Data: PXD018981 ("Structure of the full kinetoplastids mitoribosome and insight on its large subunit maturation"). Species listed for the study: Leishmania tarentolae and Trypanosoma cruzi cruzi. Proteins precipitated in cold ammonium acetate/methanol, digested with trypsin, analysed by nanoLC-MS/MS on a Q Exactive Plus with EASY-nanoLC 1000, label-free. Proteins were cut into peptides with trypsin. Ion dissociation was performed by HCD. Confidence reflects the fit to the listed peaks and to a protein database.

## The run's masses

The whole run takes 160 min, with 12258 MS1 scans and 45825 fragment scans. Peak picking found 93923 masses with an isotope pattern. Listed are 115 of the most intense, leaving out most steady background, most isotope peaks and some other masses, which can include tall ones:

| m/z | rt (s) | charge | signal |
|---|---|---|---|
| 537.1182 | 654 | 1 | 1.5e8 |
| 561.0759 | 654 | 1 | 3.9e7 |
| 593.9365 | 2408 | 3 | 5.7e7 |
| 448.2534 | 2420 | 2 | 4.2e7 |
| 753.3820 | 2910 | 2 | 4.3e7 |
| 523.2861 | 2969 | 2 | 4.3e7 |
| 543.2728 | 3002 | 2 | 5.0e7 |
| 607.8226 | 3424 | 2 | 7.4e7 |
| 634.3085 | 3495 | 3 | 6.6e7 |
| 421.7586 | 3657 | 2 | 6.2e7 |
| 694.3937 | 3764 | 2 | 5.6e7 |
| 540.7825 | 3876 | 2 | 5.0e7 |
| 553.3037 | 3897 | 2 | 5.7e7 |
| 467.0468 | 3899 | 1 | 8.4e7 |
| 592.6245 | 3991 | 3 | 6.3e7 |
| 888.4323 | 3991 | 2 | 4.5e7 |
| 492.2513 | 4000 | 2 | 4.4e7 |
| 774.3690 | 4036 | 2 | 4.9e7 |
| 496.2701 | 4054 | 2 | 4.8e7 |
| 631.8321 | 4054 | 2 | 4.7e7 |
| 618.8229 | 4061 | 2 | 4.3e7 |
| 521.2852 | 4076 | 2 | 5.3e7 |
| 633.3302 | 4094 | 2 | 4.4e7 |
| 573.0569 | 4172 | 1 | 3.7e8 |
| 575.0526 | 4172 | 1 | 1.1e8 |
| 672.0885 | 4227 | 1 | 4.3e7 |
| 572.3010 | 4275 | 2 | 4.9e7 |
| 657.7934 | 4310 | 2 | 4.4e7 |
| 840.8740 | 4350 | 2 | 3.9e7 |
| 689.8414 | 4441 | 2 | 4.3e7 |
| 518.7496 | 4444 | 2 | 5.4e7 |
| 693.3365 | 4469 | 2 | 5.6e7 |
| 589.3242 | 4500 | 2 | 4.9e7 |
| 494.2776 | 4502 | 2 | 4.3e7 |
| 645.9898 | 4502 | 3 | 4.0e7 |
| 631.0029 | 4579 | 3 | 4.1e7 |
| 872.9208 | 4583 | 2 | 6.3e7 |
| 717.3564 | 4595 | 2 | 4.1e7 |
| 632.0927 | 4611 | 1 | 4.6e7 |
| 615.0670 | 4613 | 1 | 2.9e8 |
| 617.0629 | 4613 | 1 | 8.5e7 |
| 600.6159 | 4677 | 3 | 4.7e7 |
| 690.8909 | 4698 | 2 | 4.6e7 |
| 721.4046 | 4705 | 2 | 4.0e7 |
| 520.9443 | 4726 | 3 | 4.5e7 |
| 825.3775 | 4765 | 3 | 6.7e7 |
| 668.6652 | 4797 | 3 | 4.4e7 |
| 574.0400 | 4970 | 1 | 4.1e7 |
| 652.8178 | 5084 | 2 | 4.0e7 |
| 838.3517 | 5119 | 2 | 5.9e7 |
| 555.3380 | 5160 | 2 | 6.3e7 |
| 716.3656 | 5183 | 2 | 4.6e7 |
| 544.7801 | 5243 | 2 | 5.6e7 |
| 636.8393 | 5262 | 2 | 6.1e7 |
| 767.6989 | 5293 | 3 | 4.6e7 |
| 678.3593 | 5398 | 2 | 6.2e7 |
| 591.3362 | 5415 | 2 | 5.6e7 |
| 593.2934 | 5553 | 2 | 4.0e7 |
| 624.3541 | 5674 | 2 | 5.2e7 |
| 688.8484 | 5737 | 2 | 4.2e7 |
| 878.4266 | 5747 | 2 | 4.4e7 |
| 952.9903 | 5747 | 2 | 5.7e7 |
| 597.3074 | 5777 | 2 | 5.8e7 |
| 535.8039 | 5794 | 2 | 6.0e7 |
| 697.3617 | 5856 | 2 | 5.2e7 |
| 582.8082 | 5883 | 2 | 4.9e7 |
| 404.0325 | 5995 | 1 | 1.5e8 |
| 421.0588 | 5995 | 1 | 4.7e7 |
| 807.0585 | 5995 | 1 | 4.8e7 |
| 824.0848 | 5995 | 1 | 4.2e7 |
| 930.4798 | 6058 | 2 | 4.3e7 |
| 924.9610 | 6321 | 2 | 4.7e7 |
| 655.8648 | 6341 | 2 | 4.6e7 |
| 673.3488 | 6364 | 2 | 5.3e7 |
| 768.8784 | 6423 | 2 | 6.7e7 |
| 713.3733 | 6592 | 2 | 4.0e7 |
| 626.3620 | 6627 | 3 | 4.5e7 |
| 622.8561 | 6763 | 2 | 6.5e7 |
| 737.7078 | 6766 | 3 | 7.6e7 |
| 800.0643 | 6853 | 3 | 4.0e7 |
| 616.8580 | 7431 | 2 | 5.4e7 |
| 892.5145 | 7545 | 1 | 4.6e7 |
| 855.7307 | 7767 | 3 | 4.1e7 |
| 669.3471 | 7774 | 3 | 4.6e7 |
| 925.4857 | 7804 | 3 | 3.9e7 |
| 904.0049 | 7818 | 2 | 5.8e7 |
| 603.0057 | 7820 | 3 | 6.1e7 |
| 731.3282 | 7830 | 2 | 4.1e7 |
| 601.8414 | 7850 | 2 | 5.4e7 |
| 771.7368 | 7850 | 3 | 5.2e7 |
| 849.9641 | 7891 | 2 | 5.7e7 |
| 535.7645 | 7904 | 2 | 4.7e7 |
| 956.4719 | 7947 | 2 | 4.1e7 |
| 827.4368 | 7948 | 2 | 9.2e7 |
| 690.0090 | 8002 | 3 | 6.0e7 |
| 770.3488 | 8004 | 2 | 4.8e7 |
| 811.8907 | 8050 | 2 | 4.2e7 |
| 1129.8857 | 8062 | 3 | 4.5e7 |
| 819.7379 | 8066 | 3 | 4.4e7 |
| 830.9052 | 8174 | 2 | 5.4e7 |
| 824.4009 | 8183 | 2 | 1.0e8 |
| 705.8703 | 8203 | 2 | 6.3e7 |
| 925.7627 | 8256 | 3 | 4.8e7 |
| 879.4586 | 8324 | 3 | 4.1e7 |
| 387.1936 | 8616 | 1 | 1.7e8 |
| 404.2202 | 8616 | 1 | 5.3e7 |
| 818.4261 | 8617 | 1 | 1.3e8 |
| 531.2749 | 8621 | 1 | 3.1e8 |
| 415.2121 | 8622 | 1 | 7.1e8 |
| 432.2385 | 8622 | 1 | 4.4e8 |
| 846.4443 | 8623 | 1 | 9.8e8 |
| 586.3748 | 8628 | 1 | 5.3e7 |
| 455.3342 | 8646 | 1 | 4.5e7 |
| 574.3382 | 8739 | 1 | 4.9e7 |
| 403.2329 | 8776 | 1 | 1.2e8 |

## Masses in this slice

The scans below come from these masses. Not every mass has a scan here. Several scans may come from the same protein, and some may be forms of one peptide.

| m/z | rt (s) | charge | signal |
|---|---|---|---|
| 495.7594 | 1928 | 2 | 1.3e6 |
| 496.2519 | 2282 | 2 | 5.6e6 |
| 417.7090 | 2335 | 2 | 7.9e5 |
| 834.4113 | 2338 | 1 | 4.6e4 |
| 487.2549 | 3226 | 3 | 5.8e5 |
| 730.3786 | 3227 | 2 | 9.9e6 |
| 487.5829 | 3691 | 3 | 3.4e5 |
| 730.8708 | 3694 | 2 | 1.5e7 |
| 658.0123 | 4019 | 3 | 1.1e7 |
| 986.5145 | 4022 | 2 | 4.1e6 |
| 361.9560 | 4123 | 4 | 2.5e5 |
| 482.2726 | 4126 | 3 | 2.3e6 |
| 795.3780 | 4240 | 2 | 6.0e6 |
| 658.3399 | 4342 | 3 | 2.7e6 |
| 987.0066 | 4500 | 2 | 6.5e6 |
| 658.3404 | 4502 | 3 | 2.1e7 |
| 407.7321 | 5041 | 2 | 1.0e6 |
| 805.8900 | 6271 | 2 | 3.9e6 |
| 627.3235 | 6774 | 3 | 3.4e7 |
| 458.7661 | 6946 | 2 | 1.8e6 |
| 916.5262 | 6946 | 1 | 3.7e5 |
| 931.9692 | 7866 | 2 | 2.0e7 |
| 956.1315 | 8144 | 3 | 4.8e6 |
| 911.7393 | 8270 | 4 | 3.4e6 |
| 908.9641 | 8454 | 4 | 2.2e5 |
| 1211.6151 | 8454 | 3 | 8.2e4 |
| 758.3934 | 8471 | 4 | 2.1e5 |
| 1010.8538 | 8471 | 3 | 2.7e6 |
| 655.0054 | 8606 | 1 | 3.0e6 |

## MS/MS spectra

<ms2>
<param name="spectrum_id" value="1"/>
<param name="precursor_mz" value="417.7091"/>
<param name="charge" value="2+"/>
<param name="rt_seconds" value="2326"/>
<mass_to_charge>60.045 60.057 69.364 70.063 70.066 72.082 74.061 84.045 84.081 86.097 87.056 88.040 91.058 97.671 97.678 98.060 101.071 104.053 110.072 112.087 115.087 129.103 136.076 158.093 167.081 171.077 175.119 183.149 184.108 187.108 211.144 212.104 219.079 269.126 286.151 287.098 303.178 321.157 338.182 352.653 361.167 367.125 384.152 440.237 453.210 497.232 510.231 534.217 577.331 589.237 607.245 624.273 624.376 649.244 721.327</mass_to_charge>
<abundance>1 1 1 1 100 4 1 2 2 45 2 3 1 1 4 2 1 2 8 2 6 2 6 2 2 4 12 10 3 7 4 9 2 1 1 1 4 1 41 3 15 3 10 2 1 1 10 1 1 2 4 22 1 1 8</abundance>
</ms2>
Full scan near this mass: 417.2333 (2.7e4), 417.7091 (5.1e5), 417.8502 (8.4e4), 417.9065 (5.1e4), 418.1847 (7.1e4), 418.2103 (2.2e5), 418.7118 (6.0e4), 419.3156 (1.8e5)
Putative peptide: LPNGDYR 0.99
Identified fragments: 70.066 Imm-P; 86.097 Imm-L/I; 87.056 Imm-N; 88.040 Imm-D; 112.087 Imm-R-NH3; 136.076 Imm-Y; 158.093 y1-NH3; 175.119 y1; 183.149 a2; 184.108 int PN-CO; 211.144 b2; 212.104 int PN; 269.126 int PNG; 287.098 int NGD; 321.157 y2-NH3; 338.182 y2; 352.653 y6-NH3(2+); 361.167 y6(2+); 384.152 int PNGD; 453.210 y3; 497.232 b5; 510.231 y4; 607.245 y5-NH3; 624.273 y5; 721.327 y6

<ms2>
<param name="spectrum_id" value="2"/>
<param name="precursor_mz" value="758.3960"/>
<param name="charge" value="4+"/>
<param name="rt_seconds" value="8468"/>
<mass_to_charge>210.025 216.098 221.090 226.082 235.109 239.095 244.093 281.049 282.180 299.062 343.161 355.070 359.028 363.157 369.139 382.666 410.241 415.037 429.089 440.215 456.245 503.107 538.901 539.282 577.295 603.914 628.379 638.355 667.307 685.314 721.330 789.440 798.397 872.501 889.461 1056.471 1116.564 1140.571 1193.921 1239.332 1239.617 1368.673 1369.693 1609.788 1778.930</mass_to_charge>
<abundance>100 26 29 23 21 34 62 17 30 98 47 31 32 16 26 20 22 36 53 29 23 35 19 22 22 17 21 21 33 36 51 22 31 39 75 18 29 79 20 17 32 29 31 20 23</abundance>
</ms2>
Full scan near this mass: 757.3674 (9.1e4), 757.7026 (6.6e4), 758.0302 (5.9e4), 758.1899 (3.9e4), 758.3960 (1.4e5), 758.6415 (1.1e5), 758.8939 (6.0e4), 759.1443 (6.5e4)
Putative peptide: EAADVQALVNEIPALQEVSTYASHLYAK 0.90
Identified fragments: 282.180 int IPA; 343.161 int DVQ; 369.139 b4-H2O; 410.241 int PALQ; 456.245 int LVNE; 539.282 int PALQE; 667.307 b7-H2O; 685.314 b7; 789.440 y7; 798.397 b8; 889.461 y16(2+); 1140.571 b11; 1239.617 y11; 1368.673 y12

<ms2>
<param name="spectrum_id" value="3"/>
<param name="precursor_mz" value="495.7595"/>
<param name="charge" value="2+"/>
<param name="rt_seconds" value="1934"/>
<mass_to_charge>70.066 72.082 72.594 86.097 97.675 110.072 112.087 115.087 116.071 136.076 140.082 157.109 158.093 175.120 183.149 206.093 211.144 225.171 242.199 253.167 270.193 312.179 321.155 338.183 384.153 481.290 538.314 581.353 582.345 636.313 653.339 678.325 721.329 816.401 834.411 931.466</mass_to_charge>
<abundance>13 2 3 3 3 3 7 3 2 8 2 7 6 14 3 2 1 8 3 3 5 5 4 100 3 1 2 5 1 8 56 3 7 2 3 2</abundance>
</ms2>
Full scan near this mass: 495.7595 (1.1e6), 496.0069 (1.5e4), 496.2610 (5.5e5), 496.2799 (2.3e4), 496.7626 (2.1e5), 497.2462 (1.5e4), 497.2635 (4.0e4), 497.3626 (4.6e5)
Relative to scan 1, the neutral mass is about 156.10 Da heavier. Shared peaks include that scan's y1, y2 and y6. Moved by the same mass: scan 1's b5 to 653.339 (b6 here).
Putative peptide: RLPNGDYR 0.99
Identified fragments: 70.066 Imm-P; 86.097 Imm-L/I; 112.087 Imm-R-NH3; 136.076 Imm-Y; 157.109 y1-H2O; 158.093 y1-NH3; 175.120 y1; 183.149 int LP-CO; 211.144 int LP; 242.199 a2; 253.167 b2-NH3; 270.193 b2; 321.155 y2-NH3; 338.183 y2; 384.153 int PNGD; 481.290 b4; 538.314 b5; 636.313 b6-NH3; 653.339 b6; 721.329 y6; 816.401 b7; 834.411 y7

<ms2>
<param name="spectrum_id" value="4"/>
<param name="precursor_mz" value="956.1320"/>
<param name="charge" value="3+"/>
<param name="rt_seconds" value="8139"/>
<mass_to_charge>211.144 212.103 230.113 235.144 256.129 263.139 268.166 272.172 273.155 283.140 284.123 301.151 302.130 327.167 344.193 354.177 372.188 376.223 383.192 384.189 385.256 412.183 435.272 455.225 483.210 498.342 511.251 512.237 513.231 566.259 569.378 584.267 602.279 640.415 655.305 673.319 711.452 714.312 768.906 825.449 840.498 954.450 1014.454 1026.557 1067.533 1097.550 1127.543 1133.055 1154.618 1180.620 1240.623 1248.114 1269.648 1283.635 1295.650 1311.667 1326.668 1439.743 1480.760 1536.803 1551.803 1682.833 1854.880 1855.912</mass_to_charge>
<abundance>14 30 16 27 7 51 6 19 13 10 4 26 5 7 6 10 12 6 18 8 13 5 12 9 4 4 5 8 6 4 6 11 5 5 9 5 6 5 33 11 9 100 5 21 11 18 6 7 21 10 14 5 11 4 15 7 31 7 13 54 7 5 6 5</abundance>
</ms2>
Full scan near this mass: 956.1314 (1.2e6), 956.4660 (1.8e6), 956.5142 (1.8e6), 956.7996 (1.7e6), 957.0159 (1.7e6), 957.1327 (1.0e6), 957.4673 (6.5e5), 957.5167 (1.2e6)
Putative peptide: ATGAATEAPLEGDMAGKDLIPFC(cam)DFLR 0.99
Identified fragments: 211.144 int PL; 212.103 b3-H2O; 230.113 b3; 273.155 a4; 283.140 b4-H2O; 301.151 b4; 344.193 a5; 354.177 b5-H2O; 372.188 b5; 435.272 y3; 455.225 b6-H2O; 512.237 int PLEGD; 584.267 b7-H2O; 602.279 b7; 655.305 b8-H2O; 673.319 b8; 954.450 y7; 1067.533 y8; 1097.550 y19(2+); 1133.055 y20(2+); 1180.620 y9; 1248.114 y22(2+); 1283.635 y23(2+); 1295.650 y10; 1480.760 y12; 1551.803 y13; 1682.833 y14; 1854.880 y16
Probably mixed in: YVLPLGDGAADEAAALLPR (2+), giving 263.139 b2; 272.172 y2; 376.223 b3; 385.256 y3; 498.342 y4; 569.378 y5; 640.415 y6; 711.452 y7; 840.498 y8; 1026.557 y10; 1154.618 y12; 1269.648 y13; 1326.668 y14; 1439.743 y15; 1536.803 y16

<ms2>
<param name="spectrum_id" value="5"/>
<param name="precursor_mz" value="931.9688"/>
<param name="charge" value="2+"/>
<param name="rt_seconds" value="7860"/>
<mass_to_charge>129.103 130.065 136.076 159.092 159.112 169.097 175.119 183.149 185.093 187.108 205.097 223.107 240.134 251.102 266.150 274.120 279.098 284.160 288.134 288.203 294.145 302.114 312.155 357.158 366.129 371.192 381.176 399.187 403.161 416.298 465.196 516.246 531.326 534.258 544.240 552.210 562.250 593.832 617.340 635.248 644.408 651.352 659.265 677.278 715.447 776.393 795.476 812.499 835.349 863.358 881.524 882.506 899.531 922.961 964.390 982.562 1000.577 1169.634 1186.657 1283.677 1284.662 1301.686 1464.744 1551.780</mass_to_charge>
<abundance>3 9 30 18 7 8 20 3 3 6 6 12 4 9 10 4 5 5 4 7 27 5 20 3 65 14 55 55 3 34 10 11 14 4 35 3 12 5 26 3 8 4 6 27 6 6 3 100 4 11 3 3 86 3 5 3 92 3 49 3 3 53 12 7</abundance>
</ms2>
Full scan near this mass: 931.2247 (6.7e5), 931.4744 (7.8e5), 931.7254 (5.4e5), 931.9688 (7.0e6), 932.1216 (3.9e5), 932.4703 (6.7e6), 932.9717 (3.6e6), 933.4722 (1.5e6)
Putative peptide: (pyro)-QTVSYDWTSPALDKLR 0.99
Identified fragments: 136.076 Imm-Y; 159.092 Imm-W; 159.112 int VS-CO; 169.097 int PA; 175.119 y1; 185.093 a2; 187.108 int VS; 223.107 int SY-CO; 251.102 int SY; 274.120 int DW-CO; 279.098 int YD; 284.160 a3; 288.134 int WT; 288.203 y2; 294.145 b3-H2O; 302.114 int DW; 312.155 b3; 366.129 int SYD; 371.192 a4; 381.176 b4-H2O; 399.187 b4; 403.161 int DWT; 416.298 y3; 465.196 int VSYD; 531.326 y4; 534.258 a5; 544.240 b5-H2O; 552.210 int SYDW; 562.250 b5; 593.832 y10(2+); 644.408 y5; 651.352 y11(2+); 659.265 b6-H2O; 677.278 b6; 715.447 y6; 776.393 y13(2+); 795.476 y7-NH3; 812.499 y7; 863.358 b7; 881.524 y8-H2O; 882.506 y8-NH3; 899.531 y8; 922.961 p-H2O(2+); 982.562 y9-H2O; 1000.577 y9; 1169.634 y10-NH3; 1186.657 y10; 1283.677 y11-H2O; 1284.662 y11-NH3; 1301.686 y11; 1464.744 y12; 1551.780 y13

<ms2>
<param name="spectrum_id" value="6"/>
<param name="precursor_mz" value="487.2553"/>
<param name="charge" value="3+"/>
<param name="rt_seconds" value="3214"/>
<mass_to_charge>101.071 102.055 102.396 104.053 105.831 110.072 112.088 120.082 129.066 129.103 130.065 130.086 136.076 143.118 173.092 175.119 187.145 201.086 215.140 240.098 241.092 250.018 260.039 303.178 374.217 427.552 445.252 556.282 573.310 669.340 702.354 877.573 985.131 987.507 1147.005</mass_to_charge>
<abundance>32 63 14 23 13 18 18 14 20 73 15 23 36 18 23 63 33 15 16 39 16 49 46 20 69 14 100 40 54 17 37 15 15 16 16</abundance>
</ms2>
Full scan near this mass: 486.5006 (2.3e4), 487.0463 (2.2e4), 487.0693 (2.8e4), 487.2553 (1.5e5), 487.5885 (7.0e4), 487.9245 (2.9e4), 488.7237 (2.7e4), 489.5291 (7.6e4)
Putative peptide: LTNGSLTAEQAAQR 0.99
Identified fragments: 101.071 Imm-Q; 102.055 Imm-E; 112.088 Imm-R-NH3; 173.092 int TA; 175.119 y1; 187.145 a2; 201.086 int AE; 215.140 b2; 303.178 y2; 374.217 y3; 445.252 y4; 556.282 y5-NH3; 573.310 y5; 702.354 y6

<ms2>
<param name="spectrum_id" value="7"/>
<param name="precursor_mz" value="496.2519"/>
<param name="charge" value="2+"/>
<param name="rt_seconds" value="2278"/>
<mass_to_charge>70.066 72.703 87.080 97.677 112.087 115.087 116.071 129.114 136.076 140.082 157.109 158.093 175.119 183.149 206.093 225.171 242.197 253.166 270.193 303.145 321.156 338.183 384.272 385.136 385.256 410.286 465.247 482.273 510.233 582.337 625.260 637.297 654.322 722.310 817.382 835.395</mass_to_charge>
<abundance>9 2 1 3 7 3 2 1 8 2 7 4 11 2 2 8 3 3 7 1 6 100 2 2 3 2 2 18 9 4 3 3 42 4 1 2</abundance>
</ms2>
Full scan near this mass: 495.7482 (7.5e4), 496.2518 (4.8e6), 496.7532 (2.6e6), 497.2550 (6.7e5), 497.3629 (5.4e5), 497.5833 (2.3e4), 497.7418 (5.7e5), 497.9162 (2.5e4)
Against scan 3, this peptide measures about 0.98 Da heavier. Recurring here: scan 3's b2, y1 and y2. Moved by the same mass: scan 3's b4 to 482.273, b6 to 654.322, b7 to 817.382, y6 to 722.310, y7 to 835.395.
Putative peptide: RLPN(deam)GDYR 0.99
Identified fragments: 70.066 Imm-P; 112.087 Imm-R-NH3; 129.114 a1; 136.076 Imm-Y; 157.109 y1-H2O; 158.093 y1-NH3; 175.119 y1; 242.197 a2; 253.166 b2-NH3; 270.193 b2; 321.156 y2-NH3; 338.183 y2; 385.136 int PN(deam)GD; 465.247 b4-NH3; 482.273 b4; 510.233 y4; 625.260 y5; 637.297 b6-NH3; 654.322 b6; 722.310 y6; 817.382 b7; 835.395 y7

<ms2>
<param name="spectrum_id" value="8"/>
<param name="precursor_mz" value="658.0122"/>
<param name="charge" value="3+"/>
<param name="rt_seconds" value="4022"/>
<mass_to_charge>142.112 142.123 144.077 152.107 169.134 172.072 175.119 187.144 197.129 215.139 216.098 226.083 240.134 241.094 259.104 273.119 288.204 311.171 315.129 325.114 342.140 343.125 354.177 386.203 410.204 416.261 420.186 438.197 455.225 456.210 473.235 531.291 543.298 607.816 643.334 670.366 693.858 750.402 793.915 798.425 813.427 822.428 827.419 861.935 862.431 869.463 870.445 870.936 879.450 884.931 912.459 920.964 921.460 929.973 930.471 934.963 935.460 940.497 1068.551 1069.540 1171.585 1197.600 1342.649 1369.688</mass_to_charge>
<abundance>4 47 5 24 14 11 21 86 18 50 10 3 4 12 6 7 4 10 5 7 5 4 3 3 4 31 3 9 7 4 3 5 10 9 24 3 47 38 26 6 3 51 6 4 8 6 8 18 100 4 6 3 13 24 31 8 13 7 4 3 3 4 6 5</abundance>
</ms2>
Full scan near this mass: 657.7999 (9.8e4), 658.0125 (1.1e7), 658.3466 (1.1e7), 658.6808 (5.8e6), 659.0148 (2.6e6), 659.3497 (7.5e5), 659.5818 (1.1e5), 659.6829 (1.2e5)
Putative peptide: LTNGSLTAEQAAQRDQLR 0.99
Identified fragments: 144.077 int NG-CO; 172.072 int NG; 175.119 y1; 187.144 a2; 197.129 b2-H2O; 215.139 b2; 216.098 int TN; 241.094 int NGS-H2O; 259.104 int NGS; 273.119 int TNG; 288.204 y2; 311.171 b3-H2O; 386.203 b4; 416.261 y3; 455.225 b5-H2O; 456.210 b5-NH3; 473.235 b5; 531.291 y4; 543.298 y9(2+); 607.816 y10(2+); 643.334 y11(2+); 670.366 y5-NH3; 693.858 y12(2+); 750.402 y13(2+); 793.915 y14(2+); 798.425 y6-NH3; 813.427 y15-H2O(2+); 822.428 y15(2+); 869.463 y7-NH3; 870.445 y16-H2O(2+); 870.936 y16-NH3(2+); 879.450 y16(2+); 920.964 y17-H2O(2+); 921.460 y17-NH3(2+); 929.973 y17(2+); 930.471 y17(2+) 13C; 940.497 y8-NH3; 1197.600 y10-NH3; 1369.688 y12-NH3

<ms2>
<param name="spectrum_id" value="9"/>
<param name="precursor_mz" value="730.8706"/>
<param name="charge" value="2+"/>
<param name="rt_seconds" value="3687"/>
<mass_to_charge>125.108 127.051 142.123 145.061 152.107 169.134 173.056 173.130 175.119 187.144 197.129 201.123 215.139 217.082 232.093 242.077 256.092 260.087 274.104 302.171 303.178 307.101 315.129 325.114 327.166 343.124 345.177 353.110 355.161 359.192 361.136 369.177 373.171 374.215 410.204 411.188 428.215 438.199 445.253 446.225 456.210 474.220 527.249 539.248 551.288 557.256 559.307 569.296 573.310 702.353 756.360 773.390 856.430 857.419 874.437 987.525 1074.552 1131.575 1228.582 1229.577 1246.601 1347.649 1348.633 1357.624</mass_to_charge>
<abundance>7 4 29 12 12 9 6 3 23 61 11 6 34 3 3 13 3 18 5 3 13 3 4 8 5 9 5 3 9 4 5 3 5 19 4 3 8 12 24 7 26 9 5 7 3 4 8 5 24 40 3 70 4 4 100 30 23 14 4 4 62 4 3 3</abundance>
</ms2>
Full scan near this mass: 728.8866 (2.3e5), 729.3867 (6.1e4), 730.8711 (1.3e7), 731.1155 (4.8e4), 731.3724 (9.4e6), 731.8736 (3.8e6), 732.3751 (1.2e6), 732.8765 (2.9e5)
Relative to scan 6, this peptide measures about 0.98 Da heavier. Recurring here: scan 6's b2, y1, y2, y3, y4, y5 and y6.
Putative peptide: LTN(deam)GSLTAEQAAQR 0.99
Identified fragments: 127.051 int GS-H2O; 145.061 int GS; 173.056 int N(deam)G; 173.130 int SL-CO; 175.119 y1; 187.144 a2; 197.129 b2-H2O; 201.123 int SL; 215.139 b2; 217.082 int TN(deam); 242.077 int N(deam)GS-H2O; 256.092 int TN(deam)G-H2O; 260.087 int N(deam)GS; 274.104 int TN(deam)G; 302.171 a3; 303.178 y2; 359.192 int GSLT; 361.136 int TN(deam)GS; 369.177 b4-H2O; 373.171 int N(deam)GSL; 374.215 y3; 445.253 y4; 446.225 a5; 456.210 b5-H2O; 474.220 b5; 569.296 b6-H2O; 573.310 y5; 702.353 y6; 756.360 y7-NH3; 773.390 y7; 856.430 y8-H2O; 857.419 y8-NH3; 874.437 y8; 987.525 y9; 1074.552 y10; 1131.575 y11; 1228.582 y12-H2O; 1229.577 y12-NH3; 1246.601 y12; 1347.649 y13

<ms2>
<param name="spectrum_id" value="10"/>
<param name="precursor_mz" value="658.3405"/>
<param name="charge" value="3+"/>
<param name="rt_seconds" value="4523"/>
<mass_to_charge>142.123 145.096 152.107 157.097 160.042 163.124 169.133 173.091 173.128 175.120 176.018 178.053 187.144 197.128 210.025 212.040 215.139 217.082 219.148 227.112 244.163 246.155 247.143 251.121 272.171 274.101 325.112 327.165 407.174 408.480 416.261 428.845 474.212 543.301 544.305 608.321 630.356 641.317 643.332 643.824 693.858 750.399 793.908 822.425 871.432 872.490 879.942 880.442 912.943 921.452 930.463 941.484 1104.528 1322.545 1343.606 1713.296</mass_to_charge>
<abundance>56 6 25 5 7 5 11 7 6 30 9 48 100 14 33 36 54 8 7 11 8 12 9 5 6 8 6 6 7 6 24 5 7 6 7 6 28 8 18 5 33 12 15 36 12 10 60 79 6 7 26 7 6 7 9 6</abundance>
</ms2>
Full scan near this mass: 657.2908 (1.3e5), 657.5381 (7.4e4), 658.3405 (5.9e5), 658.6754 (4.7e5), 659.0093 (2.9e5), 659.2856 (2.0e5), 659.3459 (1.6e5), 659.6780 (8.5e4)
Against scan 8, this peptide measures about 0.98 Da heavier. Recurring here: scan 8's y1, y3, y9(2+), y11(2+), y12(2+), y13(2+), y14(2+) and y15(2+). Shifted by that mass, divided by the ion's charge: scan 8's y16(2+) to 879.942, y17(2+) to 930.463.
Putative peptide: LTN(deam)GSLTAEQAAQRDQLR 0.99
Identified fragments: 145.096 int TA-CO; 173.091 int TA; 175.120 y1; 187.144 a2; 197.128 b2-H2O; 215.139 b2; 217.082 int TN(deam); 274.101 int TN(deam)G; 416.261 y3; 543.301 y9(2+); 643.332 y11(2+); 693.858 y12(2+); 750.399 y13(2+); 793.908 y14(2+); 822.425 y15(2+); 871.432 y16-NH3(2+); 879.942 y16(2+); 880.442 y16(2+) 13C; 921.452 y17-H2O(2+); 930.463 y17(2+)

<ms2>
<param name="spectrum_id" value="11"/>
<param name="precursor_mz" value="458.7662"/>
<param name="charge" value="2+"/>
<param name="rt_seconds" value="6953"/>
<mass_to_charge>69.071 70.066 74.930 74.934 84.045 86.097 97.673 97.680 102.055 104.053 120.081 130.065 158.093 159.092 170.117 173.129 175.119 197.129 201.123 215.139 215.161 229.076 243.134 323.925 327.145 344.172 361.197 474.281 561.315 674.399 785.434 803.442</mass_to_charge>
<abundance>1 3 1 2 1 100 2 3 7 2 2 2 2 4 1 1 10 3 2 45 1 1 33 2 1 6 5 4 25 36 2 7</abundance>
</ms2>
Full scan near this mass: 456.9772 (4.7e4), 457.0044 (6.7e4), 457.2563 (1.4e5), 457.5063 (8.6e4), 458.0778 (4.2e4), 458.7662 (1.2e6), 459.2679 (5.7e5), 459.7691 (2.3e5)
Putative peptide: LEISLWR 0.99
Identified fragments: 84.045 Imm-E-H2O; 86.097 Imm-L/I; 102.055 Imm-E; 158.093 y1-NH3; 159.092 Imm-W; 173.129 int IS-CO; 175.119 y1; 201.123 int IS; 215.139 a2; 243.134 b2; 344.172 y2-NH3; 361.197 y2; 474.281 y3; 561.315 y4; 674.399 y5; 785.434 y6-H2O; 803.442 y6

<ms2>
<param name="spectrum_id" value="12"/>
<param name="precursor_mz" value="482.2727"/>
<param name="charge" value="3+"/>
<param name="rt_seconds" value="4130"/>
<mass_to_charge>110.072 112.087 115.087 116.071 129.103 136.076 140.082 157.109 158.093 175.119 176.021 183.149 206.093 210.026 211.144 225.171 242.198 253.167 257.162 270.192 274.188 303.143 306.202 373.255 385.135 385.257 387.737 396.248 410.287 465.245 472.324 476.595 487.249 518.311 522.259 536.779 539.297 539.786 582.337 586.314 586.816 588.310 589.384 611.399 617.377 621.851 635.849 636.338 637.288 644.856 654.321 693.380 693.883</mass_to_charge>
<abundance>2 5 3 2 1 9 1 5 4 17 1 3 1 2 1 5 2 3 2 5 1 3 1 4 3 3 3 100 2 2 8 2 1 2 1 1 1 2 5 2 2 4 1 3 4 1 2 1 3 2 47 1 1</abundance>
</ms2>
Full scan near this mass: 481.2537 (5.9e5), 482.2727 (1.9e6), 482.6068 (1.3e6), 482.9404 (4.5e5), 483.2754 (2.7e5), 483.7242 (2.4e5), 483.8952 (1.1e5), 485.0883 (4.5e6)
Compared with scan 7, the neutral mass is about 453.31 Da heavier. The peaks in common include that scan's b2, b6 and y1.
Putative peptide: RLPN(deam)GDYRVVVR 0.90
Identified fragments: 112.087 Imm-R-NH3; 136.076 Imm-Y; 157.109 y1-H2O; 158.093 y1-NH3; 175.119 y1; 183.149 int LP-CO; 211.144 int LP; 242.198 a2; 253.167 b2-NH3; 257.162 y2-NH3; 270.192 b2; 274.188 y2; 306.202 y5-NH3(2+); 373.255 y3; 385.135 int PN(deam)GD; 387.737 y6-NH3(2+); 396.248 y6(2+); 465.245 b4-NH3; 472.324 y4; 476.595 p-NH3(3+); 487.249 b8(2+); 518.311 int YRVV; 536.779 b9(2+); 539.297 b5; 539.786 y9(2+); 586.314 b10(2+); 586.816 b10(2+) 13C; 588.310 y10(2+); 611.399 y5-NH3; 635.849 b11(2+); 636.338 y11-NH3(2+); 637.288 b6-NH3; 644.856 y11(2+); 654.321 b6

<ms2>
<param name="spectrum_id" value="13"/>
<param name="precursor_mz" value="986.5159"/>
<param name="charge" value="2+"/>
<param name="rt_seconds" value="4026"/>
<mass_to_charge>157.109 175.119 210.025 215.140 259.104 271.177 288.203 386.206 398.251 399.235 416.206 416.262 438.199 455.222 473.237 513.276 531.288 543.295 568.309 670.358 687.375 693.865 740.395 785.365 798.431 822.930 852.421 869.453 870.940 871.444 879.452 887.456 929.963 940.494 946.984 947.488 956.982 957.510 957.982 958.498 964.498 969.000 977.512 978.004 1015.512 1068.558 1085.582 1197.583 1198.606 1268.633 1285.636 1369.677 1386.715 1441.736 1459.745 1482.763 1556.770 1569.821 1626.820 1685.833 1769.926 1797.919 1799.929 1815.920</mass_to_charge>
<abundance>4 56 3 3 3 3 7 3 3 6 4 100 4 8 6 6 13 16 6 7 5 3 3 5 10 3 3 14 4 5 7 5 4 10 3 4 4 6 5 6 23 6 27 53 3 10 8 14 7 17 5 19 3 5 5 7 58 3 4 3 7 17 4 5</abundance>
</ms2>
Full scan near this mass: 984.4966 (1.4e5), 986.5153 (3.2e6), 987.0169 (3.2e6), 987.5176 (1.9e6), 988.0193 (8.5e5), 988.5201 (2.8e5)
Same neutral mass as scan 8, in a different charge state and at about the same time. Recurring here: that scan's y1, y2, y3, y4, y9(2+), y12(2+), y16(2+) and y17(2+).
Putative peptide: LTNGSLTAEQAAQRDQLR 0.99
Identified fragments: 157.109 y1-H2O; 175.119 y1; 215.140 b2; 259.104 int NGS; 271.177 y2-NH3; 288.203 y2; 386.206 b4; 398.251 y3-H2O; 399.235 y3-NH3; 416.262 y3; 455.222 b5-H2O; 473.237 b5; 513.276 y4-H2O; 531.288 y4; 543.295 y9(2+); 568.309 b6-H2O; 670.358 y5-NH3; 687.375 b7; 693.865 y12(2+); 740.395 b8-H2O; 798.431 y6-NH3; 869.453 b9-H2O; 870.940 y16-NH3(2+); 871.444 y16-NH3(2+) 13C; 879.452 y16(2+); 887.456 b9; 929.963 y17(2+); 940.494 y8-NH3; 957.510 y8; 977.512 p-H2O(2+); 978.004 p-NH3(2+); 1015.512 b10; 1068.558 y9-NH3; 1085.582 y9; 1197.583 y10-NH3; 1268.633 b13-NH3; 1285.636 b13; 1369.677 y12-NH3; 1386.715 y12; 1441.736 b14; 1482.763 y13-NH3; 1556.770 b15; 1569.821 y14-NH3; 1626.820 y15-NH3; 1769.926 a17; 1797.919 b17

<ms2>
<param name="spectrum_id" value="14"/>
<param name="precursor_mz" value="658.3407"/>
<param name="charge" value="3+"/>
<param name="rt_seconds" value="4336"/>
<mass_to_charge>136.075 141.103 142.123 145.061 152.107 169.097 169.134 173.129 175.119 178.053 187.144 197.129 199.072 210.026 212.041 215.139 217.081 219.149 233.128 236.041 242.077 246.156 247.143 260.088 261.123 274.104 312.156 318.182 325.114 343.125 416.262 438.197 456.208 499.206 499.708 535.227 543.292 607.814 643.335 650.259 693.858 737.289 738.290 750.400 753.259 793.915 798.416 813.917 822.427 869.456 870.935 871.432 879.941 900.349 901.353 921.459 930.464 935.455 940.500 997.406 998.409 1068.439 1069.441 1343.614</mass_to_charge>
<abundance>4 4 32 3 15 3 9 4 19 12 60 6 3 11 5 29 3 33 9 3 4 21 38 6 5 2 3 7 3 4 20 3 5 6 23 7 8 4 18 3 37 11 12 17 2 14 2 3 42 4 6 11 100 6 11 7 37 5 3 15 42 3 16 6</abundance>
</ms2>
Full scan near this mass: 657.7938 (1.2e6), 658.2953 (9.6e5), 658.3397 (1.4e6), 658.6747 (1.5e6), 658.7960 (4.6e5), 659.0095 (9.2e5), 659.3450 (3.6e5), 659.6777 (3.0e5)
The same precursor as scan 10, but 3 min earlier. Shared peaks include scan 10's y9(2+), y11(2+), y12(2+), y13(2+), y14(2+), y15(2+), y16(2+) and y17(2+).
Putative peptide: LTN(deam)GSLTAEQAAQRDQLR 0.99
Identified fragments: 145.061 int GS; 175.119 y1; 187.144 a2; 197.129 b2-H2O; 199.072 int TN(deam)-H2O; 215.139 b2; 217.081 int TN(deam); 242.077 int N(deam)GS-H2O; 260.088 int N(deam)GS; 274.104 int TN(deam)G; 312.156 b3-H2O; 416.262 y3; 456.208 b5-H2O; 543.292 y9(2+); 607.814 y10(2+); 643.335 y11(2+); 693.858 y12(2+); 750.400 y13(2+); 793.915 y14(2+); 798.416 y6-NH3; 813.917 y15-NH3(2+); 822.427 y15(2+); 869.456 y7-NH3; 870.935 y16-H2O(2+); 871.432 y16-NH3(2+); 879.941 y16(2+); 921.459 y17-H2O(2+); 930.464 y17(2+); 940.500 y8-NH3

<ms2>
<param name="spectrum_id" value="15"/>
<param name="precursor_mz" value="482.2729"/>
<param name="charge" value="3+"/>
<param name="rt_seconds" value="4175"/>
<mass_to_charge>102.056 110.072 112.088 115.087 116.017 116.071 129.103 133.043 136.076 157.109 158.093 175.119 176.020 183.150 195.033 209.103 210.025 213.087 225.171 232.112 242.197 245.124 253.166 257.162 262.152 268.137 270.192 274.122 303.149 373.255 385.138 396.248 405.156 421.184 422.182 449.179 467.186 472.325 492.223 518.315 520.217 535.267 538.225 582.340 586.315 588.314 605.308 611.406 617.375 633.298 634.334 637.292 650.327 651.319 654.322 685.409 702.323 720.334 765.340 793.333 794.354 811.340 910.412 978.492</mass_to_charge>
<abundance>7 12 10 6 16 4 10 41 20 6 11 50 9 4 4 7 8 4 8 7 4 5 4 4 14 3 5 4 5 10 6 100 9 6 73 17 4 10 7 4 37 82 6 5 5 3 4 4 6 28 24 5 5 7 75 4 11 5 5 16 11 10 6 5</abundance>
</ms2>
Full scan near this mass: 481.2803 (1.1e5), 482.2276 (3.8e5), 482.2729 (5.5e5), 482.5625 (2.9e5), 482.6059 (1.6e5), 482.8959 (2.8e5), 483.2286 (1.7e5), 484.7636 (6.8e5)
Same precursor as scan 12. Shared peaks include that scan's b2, b6, b10(2+), y1, y3, y4, y6(2+) and y10(2+).
Putative peptide: RLPN(deam)GDYRVVVR 0.60
Identified fragments: 112.088 Imm-R-NH3; 136.076 Imm-Y; 157.109 y1-H2O; 158.093 y1-NH3; 175.119 y1; 242.197 a2; 253.166 b2-NH3; 257.162 y2-NH3; 270.192 b2; 373.255 y3; 385.138 int PN(deam)GD; 396.248 y6(2+); 472.325 y4; 492.223 int GDYR; 586.315 b10(2+); 588.314 y10(2+); 611.406 y5-NH3; 637.292 b6-NH3; 654.322 b6

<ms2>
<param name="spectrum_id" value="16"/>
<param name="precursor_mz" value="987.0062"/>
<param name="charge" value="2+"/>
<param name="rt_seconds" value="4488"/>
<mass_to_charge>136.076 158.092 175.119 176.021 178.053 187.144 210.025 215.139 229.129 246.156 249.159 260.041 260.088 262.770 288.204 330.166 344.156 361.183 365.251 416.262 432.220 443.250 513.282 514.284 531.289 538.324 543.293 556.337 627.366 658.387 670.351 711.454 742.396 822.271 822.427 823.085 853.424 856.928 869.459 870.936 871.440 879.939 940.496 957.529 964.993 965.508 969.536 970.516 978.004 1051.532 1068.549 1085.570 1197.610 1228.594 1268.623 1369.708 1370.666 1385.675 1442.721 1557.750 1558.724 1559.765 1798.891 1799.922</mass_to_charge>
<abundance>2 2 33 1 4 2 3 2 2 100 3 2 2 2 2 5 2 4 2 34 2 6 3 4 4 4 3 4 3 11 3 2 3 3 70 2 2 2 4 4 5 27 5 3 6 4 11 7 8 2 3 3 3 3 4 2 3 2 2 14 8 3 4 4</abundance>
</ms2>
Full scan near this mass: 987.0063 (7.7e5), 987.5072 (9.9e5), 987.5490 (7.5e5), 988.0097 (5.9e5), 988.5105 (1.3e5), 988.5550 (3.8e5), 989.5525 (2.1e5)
Same neutral mass as scan 10, at another charge. Shared peaks include that scan's b2, y1, y3, y9(2+), y15(2+) and y16(2+).
Putative peptide: LTN(deam)GSLTAEQAAQRDQLR 0.90
Identified fragments: 158.092 y1-NH3; 175.119 y1; 187.144 a2; 215.139 b2; 260.088 int N(deam)GS; 288.204 y2; 330.166 b3; 416.262 y3; 513.282 y4-H2O; 531.289 y4; 543.293 y9(2+); 822.427 y15(2+); 869.459 y7-NH3; 870.936 y16-H2O(2+); 871.440 y16-H2O(2+) 13C; 879.939 y16(2+); 940.496 y8-NH3; 957.529 y8; 978.004 p-H2O(2+); 1068.549 y9-NH3; 1268.623 b13-H2O; 1442.721 b14; 1557.750 b15; 1798.891 b17

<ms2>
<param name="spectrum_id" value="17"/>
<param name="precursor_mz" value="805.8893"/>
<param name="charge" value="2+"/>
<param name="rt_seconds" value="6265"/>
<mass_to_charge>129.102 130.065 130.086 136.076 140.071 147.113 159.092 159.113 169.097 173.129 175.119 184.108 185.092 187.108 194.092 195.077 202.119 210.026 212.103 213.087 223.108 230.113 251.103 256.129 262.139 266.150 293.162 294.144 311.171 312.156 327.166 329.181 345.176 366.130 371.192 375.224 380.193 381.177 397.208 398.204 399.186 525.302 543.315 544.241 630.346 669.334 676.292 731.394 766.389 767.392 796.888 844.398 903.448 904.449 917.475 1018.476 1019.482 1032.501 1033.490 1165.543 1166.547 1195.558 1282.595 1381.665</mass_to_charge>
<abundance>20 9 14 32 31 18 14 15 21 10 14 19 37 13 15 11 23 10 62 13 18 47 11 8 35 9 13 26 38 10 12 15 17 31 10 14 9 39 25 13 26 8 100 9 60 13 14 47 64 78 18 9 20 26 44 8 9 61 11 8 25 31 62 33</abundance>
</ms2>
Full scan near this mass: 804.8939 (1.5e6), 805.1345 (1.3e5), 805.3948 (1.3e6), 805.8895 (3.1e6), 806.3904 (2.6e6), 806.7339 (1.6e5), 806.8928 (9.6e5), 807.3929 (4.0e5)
Putative peptide: QTVSYDWTSPALDK 0.99
Identified fragments: 129.102 y1-H2O; 130.086 y1-NH3; 136.076 Imm-Y; 147.113 y1; 159.092 Imm-W; 159.113 int VS-CO; 169.097 int PA; 185.092 int SP; 187.108 int VS; 202.119 a2; 212.103 b2-H2O; 213.087 b2-NH3; 223.108 int SY-CO; 230.113 b2; 251.103 int SY; 256.129 int SPA; 262.139 y2; 311.171 b3-H2O; 312.156 b3-NH3; 329.181 b3; 366.130 int SYD; 375.224 y3; 397.208 int PALD; 398.204 b4-H2O; 399.186 b4-NH3; 525.302 y5-H2O; 543.315 y5; 630.346 y6; 676.292 b6-H2O; 731.394 y7; 796.888 p-H2O(2+); 917.475 y8; 1032.501 y9; 1195.558 y10; 1282.595 y11; 1381.665 y12

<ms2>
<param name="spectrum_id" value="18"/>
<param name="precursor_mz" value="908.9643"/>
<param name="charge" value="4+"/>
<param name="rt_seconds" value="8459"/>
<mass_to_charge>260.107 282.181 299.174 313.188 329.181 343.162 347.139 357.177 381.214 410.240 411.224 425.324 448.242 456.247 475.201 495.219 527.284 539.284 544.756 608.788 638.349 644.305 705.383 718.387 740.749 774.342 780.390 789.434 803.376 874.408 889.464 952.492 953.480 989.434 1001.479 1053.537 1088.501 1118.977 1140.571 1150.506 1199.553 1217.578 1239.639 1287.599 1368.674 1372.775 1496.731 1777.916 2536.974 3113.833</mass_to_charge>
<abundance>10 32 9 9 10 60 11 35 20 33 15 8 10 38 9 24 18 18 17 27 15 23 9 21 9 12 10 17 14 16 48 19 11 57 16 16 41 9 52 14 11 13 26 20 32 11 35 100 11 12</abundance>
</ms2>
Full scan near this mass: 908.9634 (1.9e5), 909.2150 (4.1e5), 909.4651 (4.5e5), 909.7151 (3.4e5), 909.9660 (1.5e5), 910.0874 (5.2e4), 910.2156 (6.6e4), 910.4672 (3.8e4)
Relative to scan 2, the neutral mass is about 602.27 Da heavier. The peaks in common include that scan's y7, y11, y12 and y16(2+). Shifted by that mass: scan 2's b7 to 1287.599 (b12 here).
Putative peptide: SQMQKEAADVQALVNEIPALQEVSTYASHLYAK 0.99
Identified fragments: 260.107 int QM; 282.181 int IPA; 299.174 int VQA; 313.188 int QAL; 329.181 int KEA; 343.162 int DVQ; 347.139 b3; 357.177 int NEI; 381.214 y3; 410.240 int PALQ; 411.224 int EIPA; 456.247 int LVNE; 475.201 b4; 495.219 b9(2+); 539.284 int PALQE; 544.756 b10(2+); 608.788 b11(2+); 638.349 int PALQEV; 644.305 b12(2+); 718.387 y6; 789.434 y7; 803.376 b7; 874.408 b8; 889.464 y16(2+); 952.492 y8; 989.434 b9; 1053.537 y9; 1088.501 b10; 1140.571 y10; 1199.553 b11-NH3; 1239.639 y11; 1287.599 b12; 1368.674 y12; 1496.731 y13; 1777.916 y16

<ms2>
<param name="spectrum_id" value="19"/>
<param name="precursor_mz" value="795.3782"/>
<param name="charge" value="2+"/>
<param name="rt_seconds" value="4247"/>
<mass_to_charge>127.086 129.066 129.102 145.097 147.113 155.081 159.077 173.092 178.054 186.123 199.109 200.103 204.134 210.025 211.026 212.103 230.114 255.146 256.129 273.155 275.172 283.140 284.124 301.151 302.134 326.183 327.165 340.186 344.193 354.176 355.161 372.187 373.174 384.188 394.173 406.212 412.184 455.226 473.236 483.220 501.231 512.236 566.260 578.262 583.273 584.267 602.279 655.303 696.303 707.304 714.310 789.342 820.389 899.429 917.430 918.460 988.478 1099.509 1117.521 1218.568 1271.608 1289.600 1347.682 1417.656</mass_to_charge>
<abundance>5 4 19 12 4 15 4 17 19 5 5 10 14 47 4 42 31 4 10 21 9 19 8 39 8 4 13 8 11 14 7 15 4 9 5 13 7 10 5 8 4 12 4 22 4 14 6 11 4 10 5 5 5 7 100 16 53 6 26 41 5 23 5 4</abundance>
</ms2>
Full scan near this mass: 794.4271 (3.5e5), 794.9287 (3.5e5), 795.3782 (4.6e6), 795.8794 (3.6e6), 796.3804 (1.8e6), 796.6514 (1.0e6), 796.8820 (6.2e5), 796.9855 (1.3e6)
Compared with scan 4, this peptide measures about 1276.63 Da lighter. Recurring here: that scan's b3, b4, b5 and b7. Moved by the same mass: that scan's y12 to 204.134 (y2 here), y13 to 275.172 (y3 here), y14 to 406.212 (y4 here).
Putative peptide: ATGAATEAPLEGDMAGK 0.99
Identified fragments: 129.066 int GA; 129.102 y1-H2O; 145.097 a2; 147.113 y1; 155.081 b2-H2O; 159.077 int TG; 173.092 b2; 186.123 y2-H2O; 200.103 int GAA; 204.134 y2; 212.103 b3-H2O; 230.114 b3; 273.155 a4; 275.172 y3; 283.140 b4-H2O; 284.124 int ATE-H2O; 301.151 b4; 302.134 int ATE; 340.186 int PLE; 344.193 a5; 354.176 b5-H2O; 372.187 b5; 373.174 int AATE; 406.212 y4; 455.226 b6-H2O; 473.236 b6; 512.236 int PLEGD; 578.262 y6; 584.267 b7-H2O; 602.279 b7; 655.303 b8-H2O; 707.304 y7; 820.389 y8; 899.429 y9-H2O; 988.478 y10; 1099.509 y11-H2O; 1117.521 y11; 1218.568 y12; 1289.600 y13; 1417.656 y15

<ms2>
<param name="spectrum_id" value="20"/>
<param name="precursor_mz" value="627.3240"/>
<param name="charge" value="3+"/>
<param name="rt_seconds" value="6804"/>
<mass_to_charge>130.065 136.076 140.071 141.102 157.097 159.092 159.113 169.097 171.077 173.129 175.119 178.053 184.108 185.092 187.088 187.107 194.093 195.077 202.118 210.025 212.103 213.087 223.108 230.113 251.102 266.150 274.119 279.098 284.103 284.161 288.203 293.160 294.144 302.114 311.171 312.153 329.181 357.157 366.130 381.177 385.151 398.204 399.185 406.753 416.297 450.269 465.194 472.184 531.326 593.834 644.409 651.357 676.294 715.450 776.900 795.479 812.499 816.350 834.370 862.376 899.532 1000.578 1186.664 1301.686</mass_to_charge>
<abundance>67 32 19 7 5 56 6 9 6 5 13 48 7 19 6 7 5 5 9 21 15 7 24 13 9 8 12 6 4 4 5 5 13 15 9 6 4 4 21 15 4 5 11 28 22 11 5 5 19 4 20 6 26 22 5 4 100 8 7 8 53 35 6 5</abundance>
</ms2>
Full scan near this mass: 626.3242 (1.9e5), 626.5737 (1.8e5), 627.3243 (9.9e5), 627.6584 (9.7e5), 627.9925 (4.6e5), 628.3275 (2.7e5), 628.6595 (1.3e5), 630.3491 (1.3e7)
Relative to scan 5, this peptide measures about 17.03 Da heavier. Shared peaks include that scan's y5, y6, y7, y8, y9, y10, y10(2+) and y11. Moved by the same mass: that scan's b3 to 329.181.
Putative peptide: QTVSYDWTSPALDKLR 0.99
Identified fragments: 136.076 Imm-Y; 141.102 int PA-CO; 157.097 int SP-CO; 159.092 Imm-W; 159.113 int VS-CO; 169.097 int PA; 175.119 y1; 185.092 int SP; 187.107 int VS; 202.118 a2; 212.103 b2-H2O; 213.087 b2-NH3; 223.108 int SY-CO; 230.113 b2; 251.102 int SY; 274.119 int DW-CO; 279.098 int YD; 288.203 y2; 302.114 int DW; 311.171 b3-H2O; 312.153 b3-NH3; 329.181 b3; 366.130 int SYD; 398.204 b4-H2O; 399.185 b4-NH3; 406.753 y7(2+); 416.297 y3; 450.269 y8(2+); 531.326 y4; 593.834 y10(2+); 644.409 y5; 676.294 b6-H2O; 715.450 y6; 795.479 y7-NH3; 812.499 y7; 862.376 b7-H2O; 899.532 y8; 1000.578 y9; 1186.664 y10; 1301.686 y11

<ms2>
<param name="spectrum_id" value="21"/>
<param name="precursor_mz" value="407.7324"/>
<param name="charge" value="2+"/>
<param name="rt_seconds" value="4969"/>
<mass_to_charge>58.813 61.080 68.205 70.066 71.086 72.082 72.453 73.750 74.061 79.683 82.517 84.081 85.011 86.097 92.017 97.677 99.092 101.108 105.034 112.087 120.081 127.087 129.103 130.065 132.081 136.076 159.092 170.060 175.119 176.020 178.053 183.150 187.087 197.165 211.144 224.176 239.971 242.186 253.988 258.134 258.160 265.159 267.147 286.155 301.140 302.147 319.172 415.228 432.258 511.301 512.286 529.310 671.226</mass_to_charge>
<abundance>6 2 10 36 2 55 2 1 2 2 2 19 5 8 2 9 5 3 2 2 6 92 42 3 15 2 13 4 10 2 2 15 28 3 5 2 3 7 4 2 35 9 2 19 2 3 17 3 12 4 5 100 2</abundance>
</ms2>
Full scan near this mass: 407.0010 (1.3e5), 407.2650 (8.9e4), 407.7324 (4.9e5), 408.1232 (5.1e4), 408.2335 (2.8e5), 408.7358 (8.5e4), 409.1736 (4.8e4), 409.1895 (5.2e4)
Putative peptide: VWPLGSR 0.95
Identified fragments: 70.066 Imm-P; 72.082 Imm-V; 86.097 Imm-L/I; 112.087 Imm-R-NH3; 159.092 Imm-W; 175.119 y1; 183.150 int PL-CO; 211.144 int PL; 258.160 a2; 265.159 y5(2+); 286.155 b2; 302.147 y3-NH3; 319.172 y3; 415.228 y4-NH3; 432.258 y4; 511.301 y5-H2O; 512.286 y5-NH3; 529.310 y5

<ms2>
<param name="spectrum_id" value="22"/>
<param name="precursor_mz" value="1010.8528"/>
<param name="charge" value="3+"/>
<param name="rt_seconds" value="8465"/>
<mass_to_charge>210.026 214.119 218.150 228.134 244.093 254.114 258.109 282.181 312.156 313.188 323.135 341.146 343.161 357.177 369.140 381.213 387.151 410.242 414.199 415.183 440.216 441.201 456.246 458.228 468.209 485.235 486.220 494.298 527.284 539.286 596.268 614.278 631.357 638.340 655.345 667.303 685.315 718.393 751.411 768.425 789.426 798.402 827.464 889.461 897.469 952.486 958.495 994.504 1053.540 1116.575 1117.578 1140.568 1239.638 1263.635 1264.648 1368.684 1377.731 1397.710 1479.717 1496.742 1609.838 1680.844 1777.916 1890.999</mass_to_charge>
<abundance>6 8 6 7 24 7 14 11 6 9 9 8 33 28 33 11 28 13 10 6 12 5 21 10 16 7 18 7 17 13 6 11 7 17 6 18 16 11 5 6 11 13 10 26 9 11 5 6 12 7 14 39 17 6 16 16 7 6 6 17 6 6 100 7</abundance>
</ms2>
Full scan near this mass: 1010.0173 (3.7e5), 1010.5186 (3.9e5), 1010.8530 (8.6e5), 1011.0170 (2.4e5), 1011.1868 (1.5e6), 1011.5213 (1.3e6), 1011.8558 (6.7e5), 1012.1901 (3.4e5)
Same neutral mass as scan 2, at another charge and at about the same time. Shared peaks include that scan's b7, b8, y7, y11, y12 and y16(2+).
Putative peptide: EAADVQALVNEIPALQEVSTYASHLYAK 0.99
Identified fragments: 214.119 int VN; 218.150 y2; 228.134 int VQ; 244.093 int NE; 254.114 b3-H2O; 258.109 int QE; 282.181 int IPA; 313.188 int QAL; 343.161 int DVQ; 357.177 int NEI; 369.140 b4-H2O; 381.213 y3; 387.151 b4; 410.242 int PALQ; 414.199 int ADVQ; 456.246 int LVNE; 458.228 a5; 468.209 b5-H2O; 486.220 b5; 494.298 y4; 539.286 int PALQE; 596.268 b6-H2O; 614.278 b6; 631.357 y5; 667.303 b7-H2O; 685.315 b7; 718.393 y6; 789.426 y7; 798.402 b8; 889.461 y16(2+); 897.469 b9; 952.486 y8; 1053.540 y9; 1239.638 y11; 1264.648 y23-NH3(2+); 1368.684 y12; 1479.717 y13-NH3; 1496.742 y13; 1609.838 y14; 1777.916 y16; 1890.999 b18

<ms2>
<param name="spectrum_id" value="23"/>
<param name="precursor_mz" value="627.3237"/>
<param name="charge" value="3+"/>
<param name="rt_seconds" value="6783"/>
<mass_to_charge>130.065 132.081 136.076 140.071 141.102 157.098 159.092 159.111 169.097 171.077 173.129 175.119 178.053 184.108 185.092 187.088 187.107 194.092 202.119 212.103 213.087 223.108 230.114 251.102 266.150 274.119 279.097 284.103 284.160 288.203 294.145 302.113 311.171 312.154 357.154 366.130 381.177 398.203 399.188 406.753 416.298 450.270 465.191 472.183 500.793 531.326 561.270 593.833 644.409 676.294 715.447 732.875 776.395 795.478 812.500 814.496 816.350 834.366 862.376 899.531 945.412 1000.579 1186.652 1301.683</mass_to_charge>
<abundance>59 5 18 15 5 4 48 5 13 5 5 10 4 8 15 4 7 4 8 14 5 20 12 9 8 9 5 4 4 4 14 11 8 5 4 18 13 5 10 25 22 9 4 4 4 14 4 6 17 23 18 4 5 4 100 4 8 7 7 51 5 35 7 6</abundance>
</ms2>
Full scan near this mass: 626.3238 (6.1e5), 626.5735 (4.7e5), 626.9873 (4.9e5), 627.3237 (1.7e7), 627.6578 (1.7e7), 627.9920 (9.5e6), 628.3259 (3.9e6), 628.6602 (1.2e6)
The same precursor as scan 20 and at about the same time. Recurring here: scan 20's y7, y7(2+), y8, y8(2+), y9, y10, y10(2+) and y11.
Putative peptide: QTVSYDWTSPALDKLR 0.99
Identified fragments: 136.076 Imm-Y; 141.102 int PA-CO; 157.098 int SP-CO; 159.092 Imm-W; 159.111 int VS-CO; 169.097 int PA; 175.119 y1; 185.092 int SP; 187.107 int VS; 202.119 a2; 212.103 b2-H2O; 213.087 b2-NH3; 223.108 int SY-CO; 230.114 b2; 251.102 int SY; 274.119 int DW-CO; 279.097 int YD; 288.203 y2; 302.113 int DW; 311.171 b3-H2O; 312.154 b3-NH3; 366.130 int SYD; 398.203 b4-H2O; 399.188 b4-NH3; 406.753 y7(2+); 416.298 y3; 450.270 y8(2+); 500.793 y9(2+); 531.326 y4; 561.270 b5-H2O; 593.833 y10(2+); 644.409 y5; 676.294 b6-H2O; 715.447 y6; 732.875 y12(2+); 776.395 y13(2+); 795.478 y7-NH3; 812.500 y7; 862.376 b7-H2O; 899.531 y8; 1000.579 y9; 1186.652 y10; 1301.683 y11

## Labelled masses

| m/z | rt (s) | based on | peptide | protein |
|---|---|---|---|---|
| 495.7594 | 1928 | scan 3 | RLPNGDYR | Uncharacterized protein (A0A640KGX4) |
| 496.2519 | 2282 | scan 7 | RLPN(deam)GDYR | Uncharacterized protein (A0A640KGX4) |
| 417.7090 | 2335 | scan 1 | LPNGDYR | Uncharacterized protein (A0A640KGX4) |
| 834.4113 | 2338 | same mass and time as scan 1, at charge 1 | LPNGDYR | Uncharacterized protein (A0A640KGX4) |
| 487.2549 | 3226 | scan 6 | LTNGSLTAEQAAQR | Uncharacterized protein (A0A640KGX4) |
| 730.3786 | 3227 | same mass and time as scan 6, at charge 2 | LTNGSLTAEQAAQR | Uncharacterized protein (A0A640KGX4) |
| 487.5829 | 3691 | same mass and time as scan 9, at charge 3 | LTN(deam)GSLTAEQAAQR | Uncharacterized protein (A0A640KGX4) |
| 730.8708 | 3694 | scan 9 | LTN(deam)GSLTAEQAAQR | Uncharacterized protein (A0A640KGX4) |
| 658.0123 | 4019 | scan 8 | LTNGSLTAEQAAQRDQLR | Uncharacterized protein (A0A640KGX4) |
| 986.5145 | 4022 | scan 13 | LTNGSLTAEQAAQRDQLR | Uncharacterized protein (A0A640KGX4) |
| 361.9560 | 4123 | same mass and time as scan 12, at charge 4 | RLPN(deam)GDYRVVVR | Uncharacterized protein (A0A640KGX4) |
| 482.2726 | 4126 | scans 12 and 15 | RLPN(deam)GDYRVVVR | Uncharacterized protein (A0A640KGX4) |
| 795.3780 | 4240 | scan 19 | ATGAATEAPLEGDMAGK | Uncharacterized protein (A0A640KGX4) |
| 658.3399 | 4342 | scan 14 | LTN(deam)GSLTAEQAAQRDQLR | Uncharacterized protein (A0A640KGX4) |
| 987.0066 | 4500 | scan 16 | LTN(deam)GSLTAEQAAQRDQLR | Uncharacterized protein (A0A640KGX4) |
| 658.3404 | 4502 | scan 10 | LTN(deam)GSLTAEQAAQRDQLR | Uncharacterized protein (A0A640KGX4) |
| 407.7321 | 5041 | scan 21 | VWPLGSR | Uncharacterized protein (A0A640KGX4) |
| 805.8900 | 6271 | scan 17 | QTVSYDWTSPALDK | Uncharacterized protein (A0A640KGX4) |
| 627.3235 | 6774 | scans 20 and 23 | QTVSYDWTSPALDKLR | Uncharacterized protein (A0A640KGX4) |
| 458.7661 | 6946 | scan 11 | LEISLWR | Uncharacterized protein (A0A640KGX4) |
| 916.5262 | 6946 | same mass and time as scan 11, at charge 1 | LEISLWR | Uncharacterized protein (A0A640KGX4) |
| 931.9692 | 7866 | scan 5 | (pyro)-QTVSYDWTSPALDKLR | Uncharacterized protein (A0A640KGX4) |
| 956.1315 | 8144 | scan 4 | ATGAATEAPLEGDMAGKDLIPFC(cam)DFLR | Uncharacterized protein (A0A640KGX4) |
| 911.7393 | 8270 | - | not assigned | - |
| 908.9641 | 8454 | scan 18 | SQMQKEAADVQALVNEIPALQEVSTYASHLYAK | Uncharacterized protein (A0A640KGX4) |
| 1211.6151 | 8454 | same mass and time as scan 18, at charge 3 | SQMQKEAADVQALVNEIPALQEVSTYASHLYAK | Uncharacterized protein (A0A640KGX4) |
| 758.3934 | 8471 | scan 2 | EAADVQALVNEIPALQEVSTYASHLYAK | Uncharacterized protein (A0A640KGX4) |
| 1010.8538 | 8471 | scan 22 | EAADVQALVNEIPALQEVSTYASHLYAK | Uncharacterized protein (A0A640KGX4) |
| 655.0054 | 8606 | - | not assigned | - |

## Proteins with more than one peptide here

- Scans 1, 2, 3, 4, 5, 6, 7, 8, 9, 10, 11, 12, 13, 14, 16, 17, 18, 19, 20, 21, 22 and 23: 13 peptides of Uncharacterized protein (LtaPh_2209500, A0A640KGX4). These scans cover residues 648-670, 674-691, 696-702, 714-746, 803-814 and 860-886 of its 1214 residues. Scan 15 may belong here too.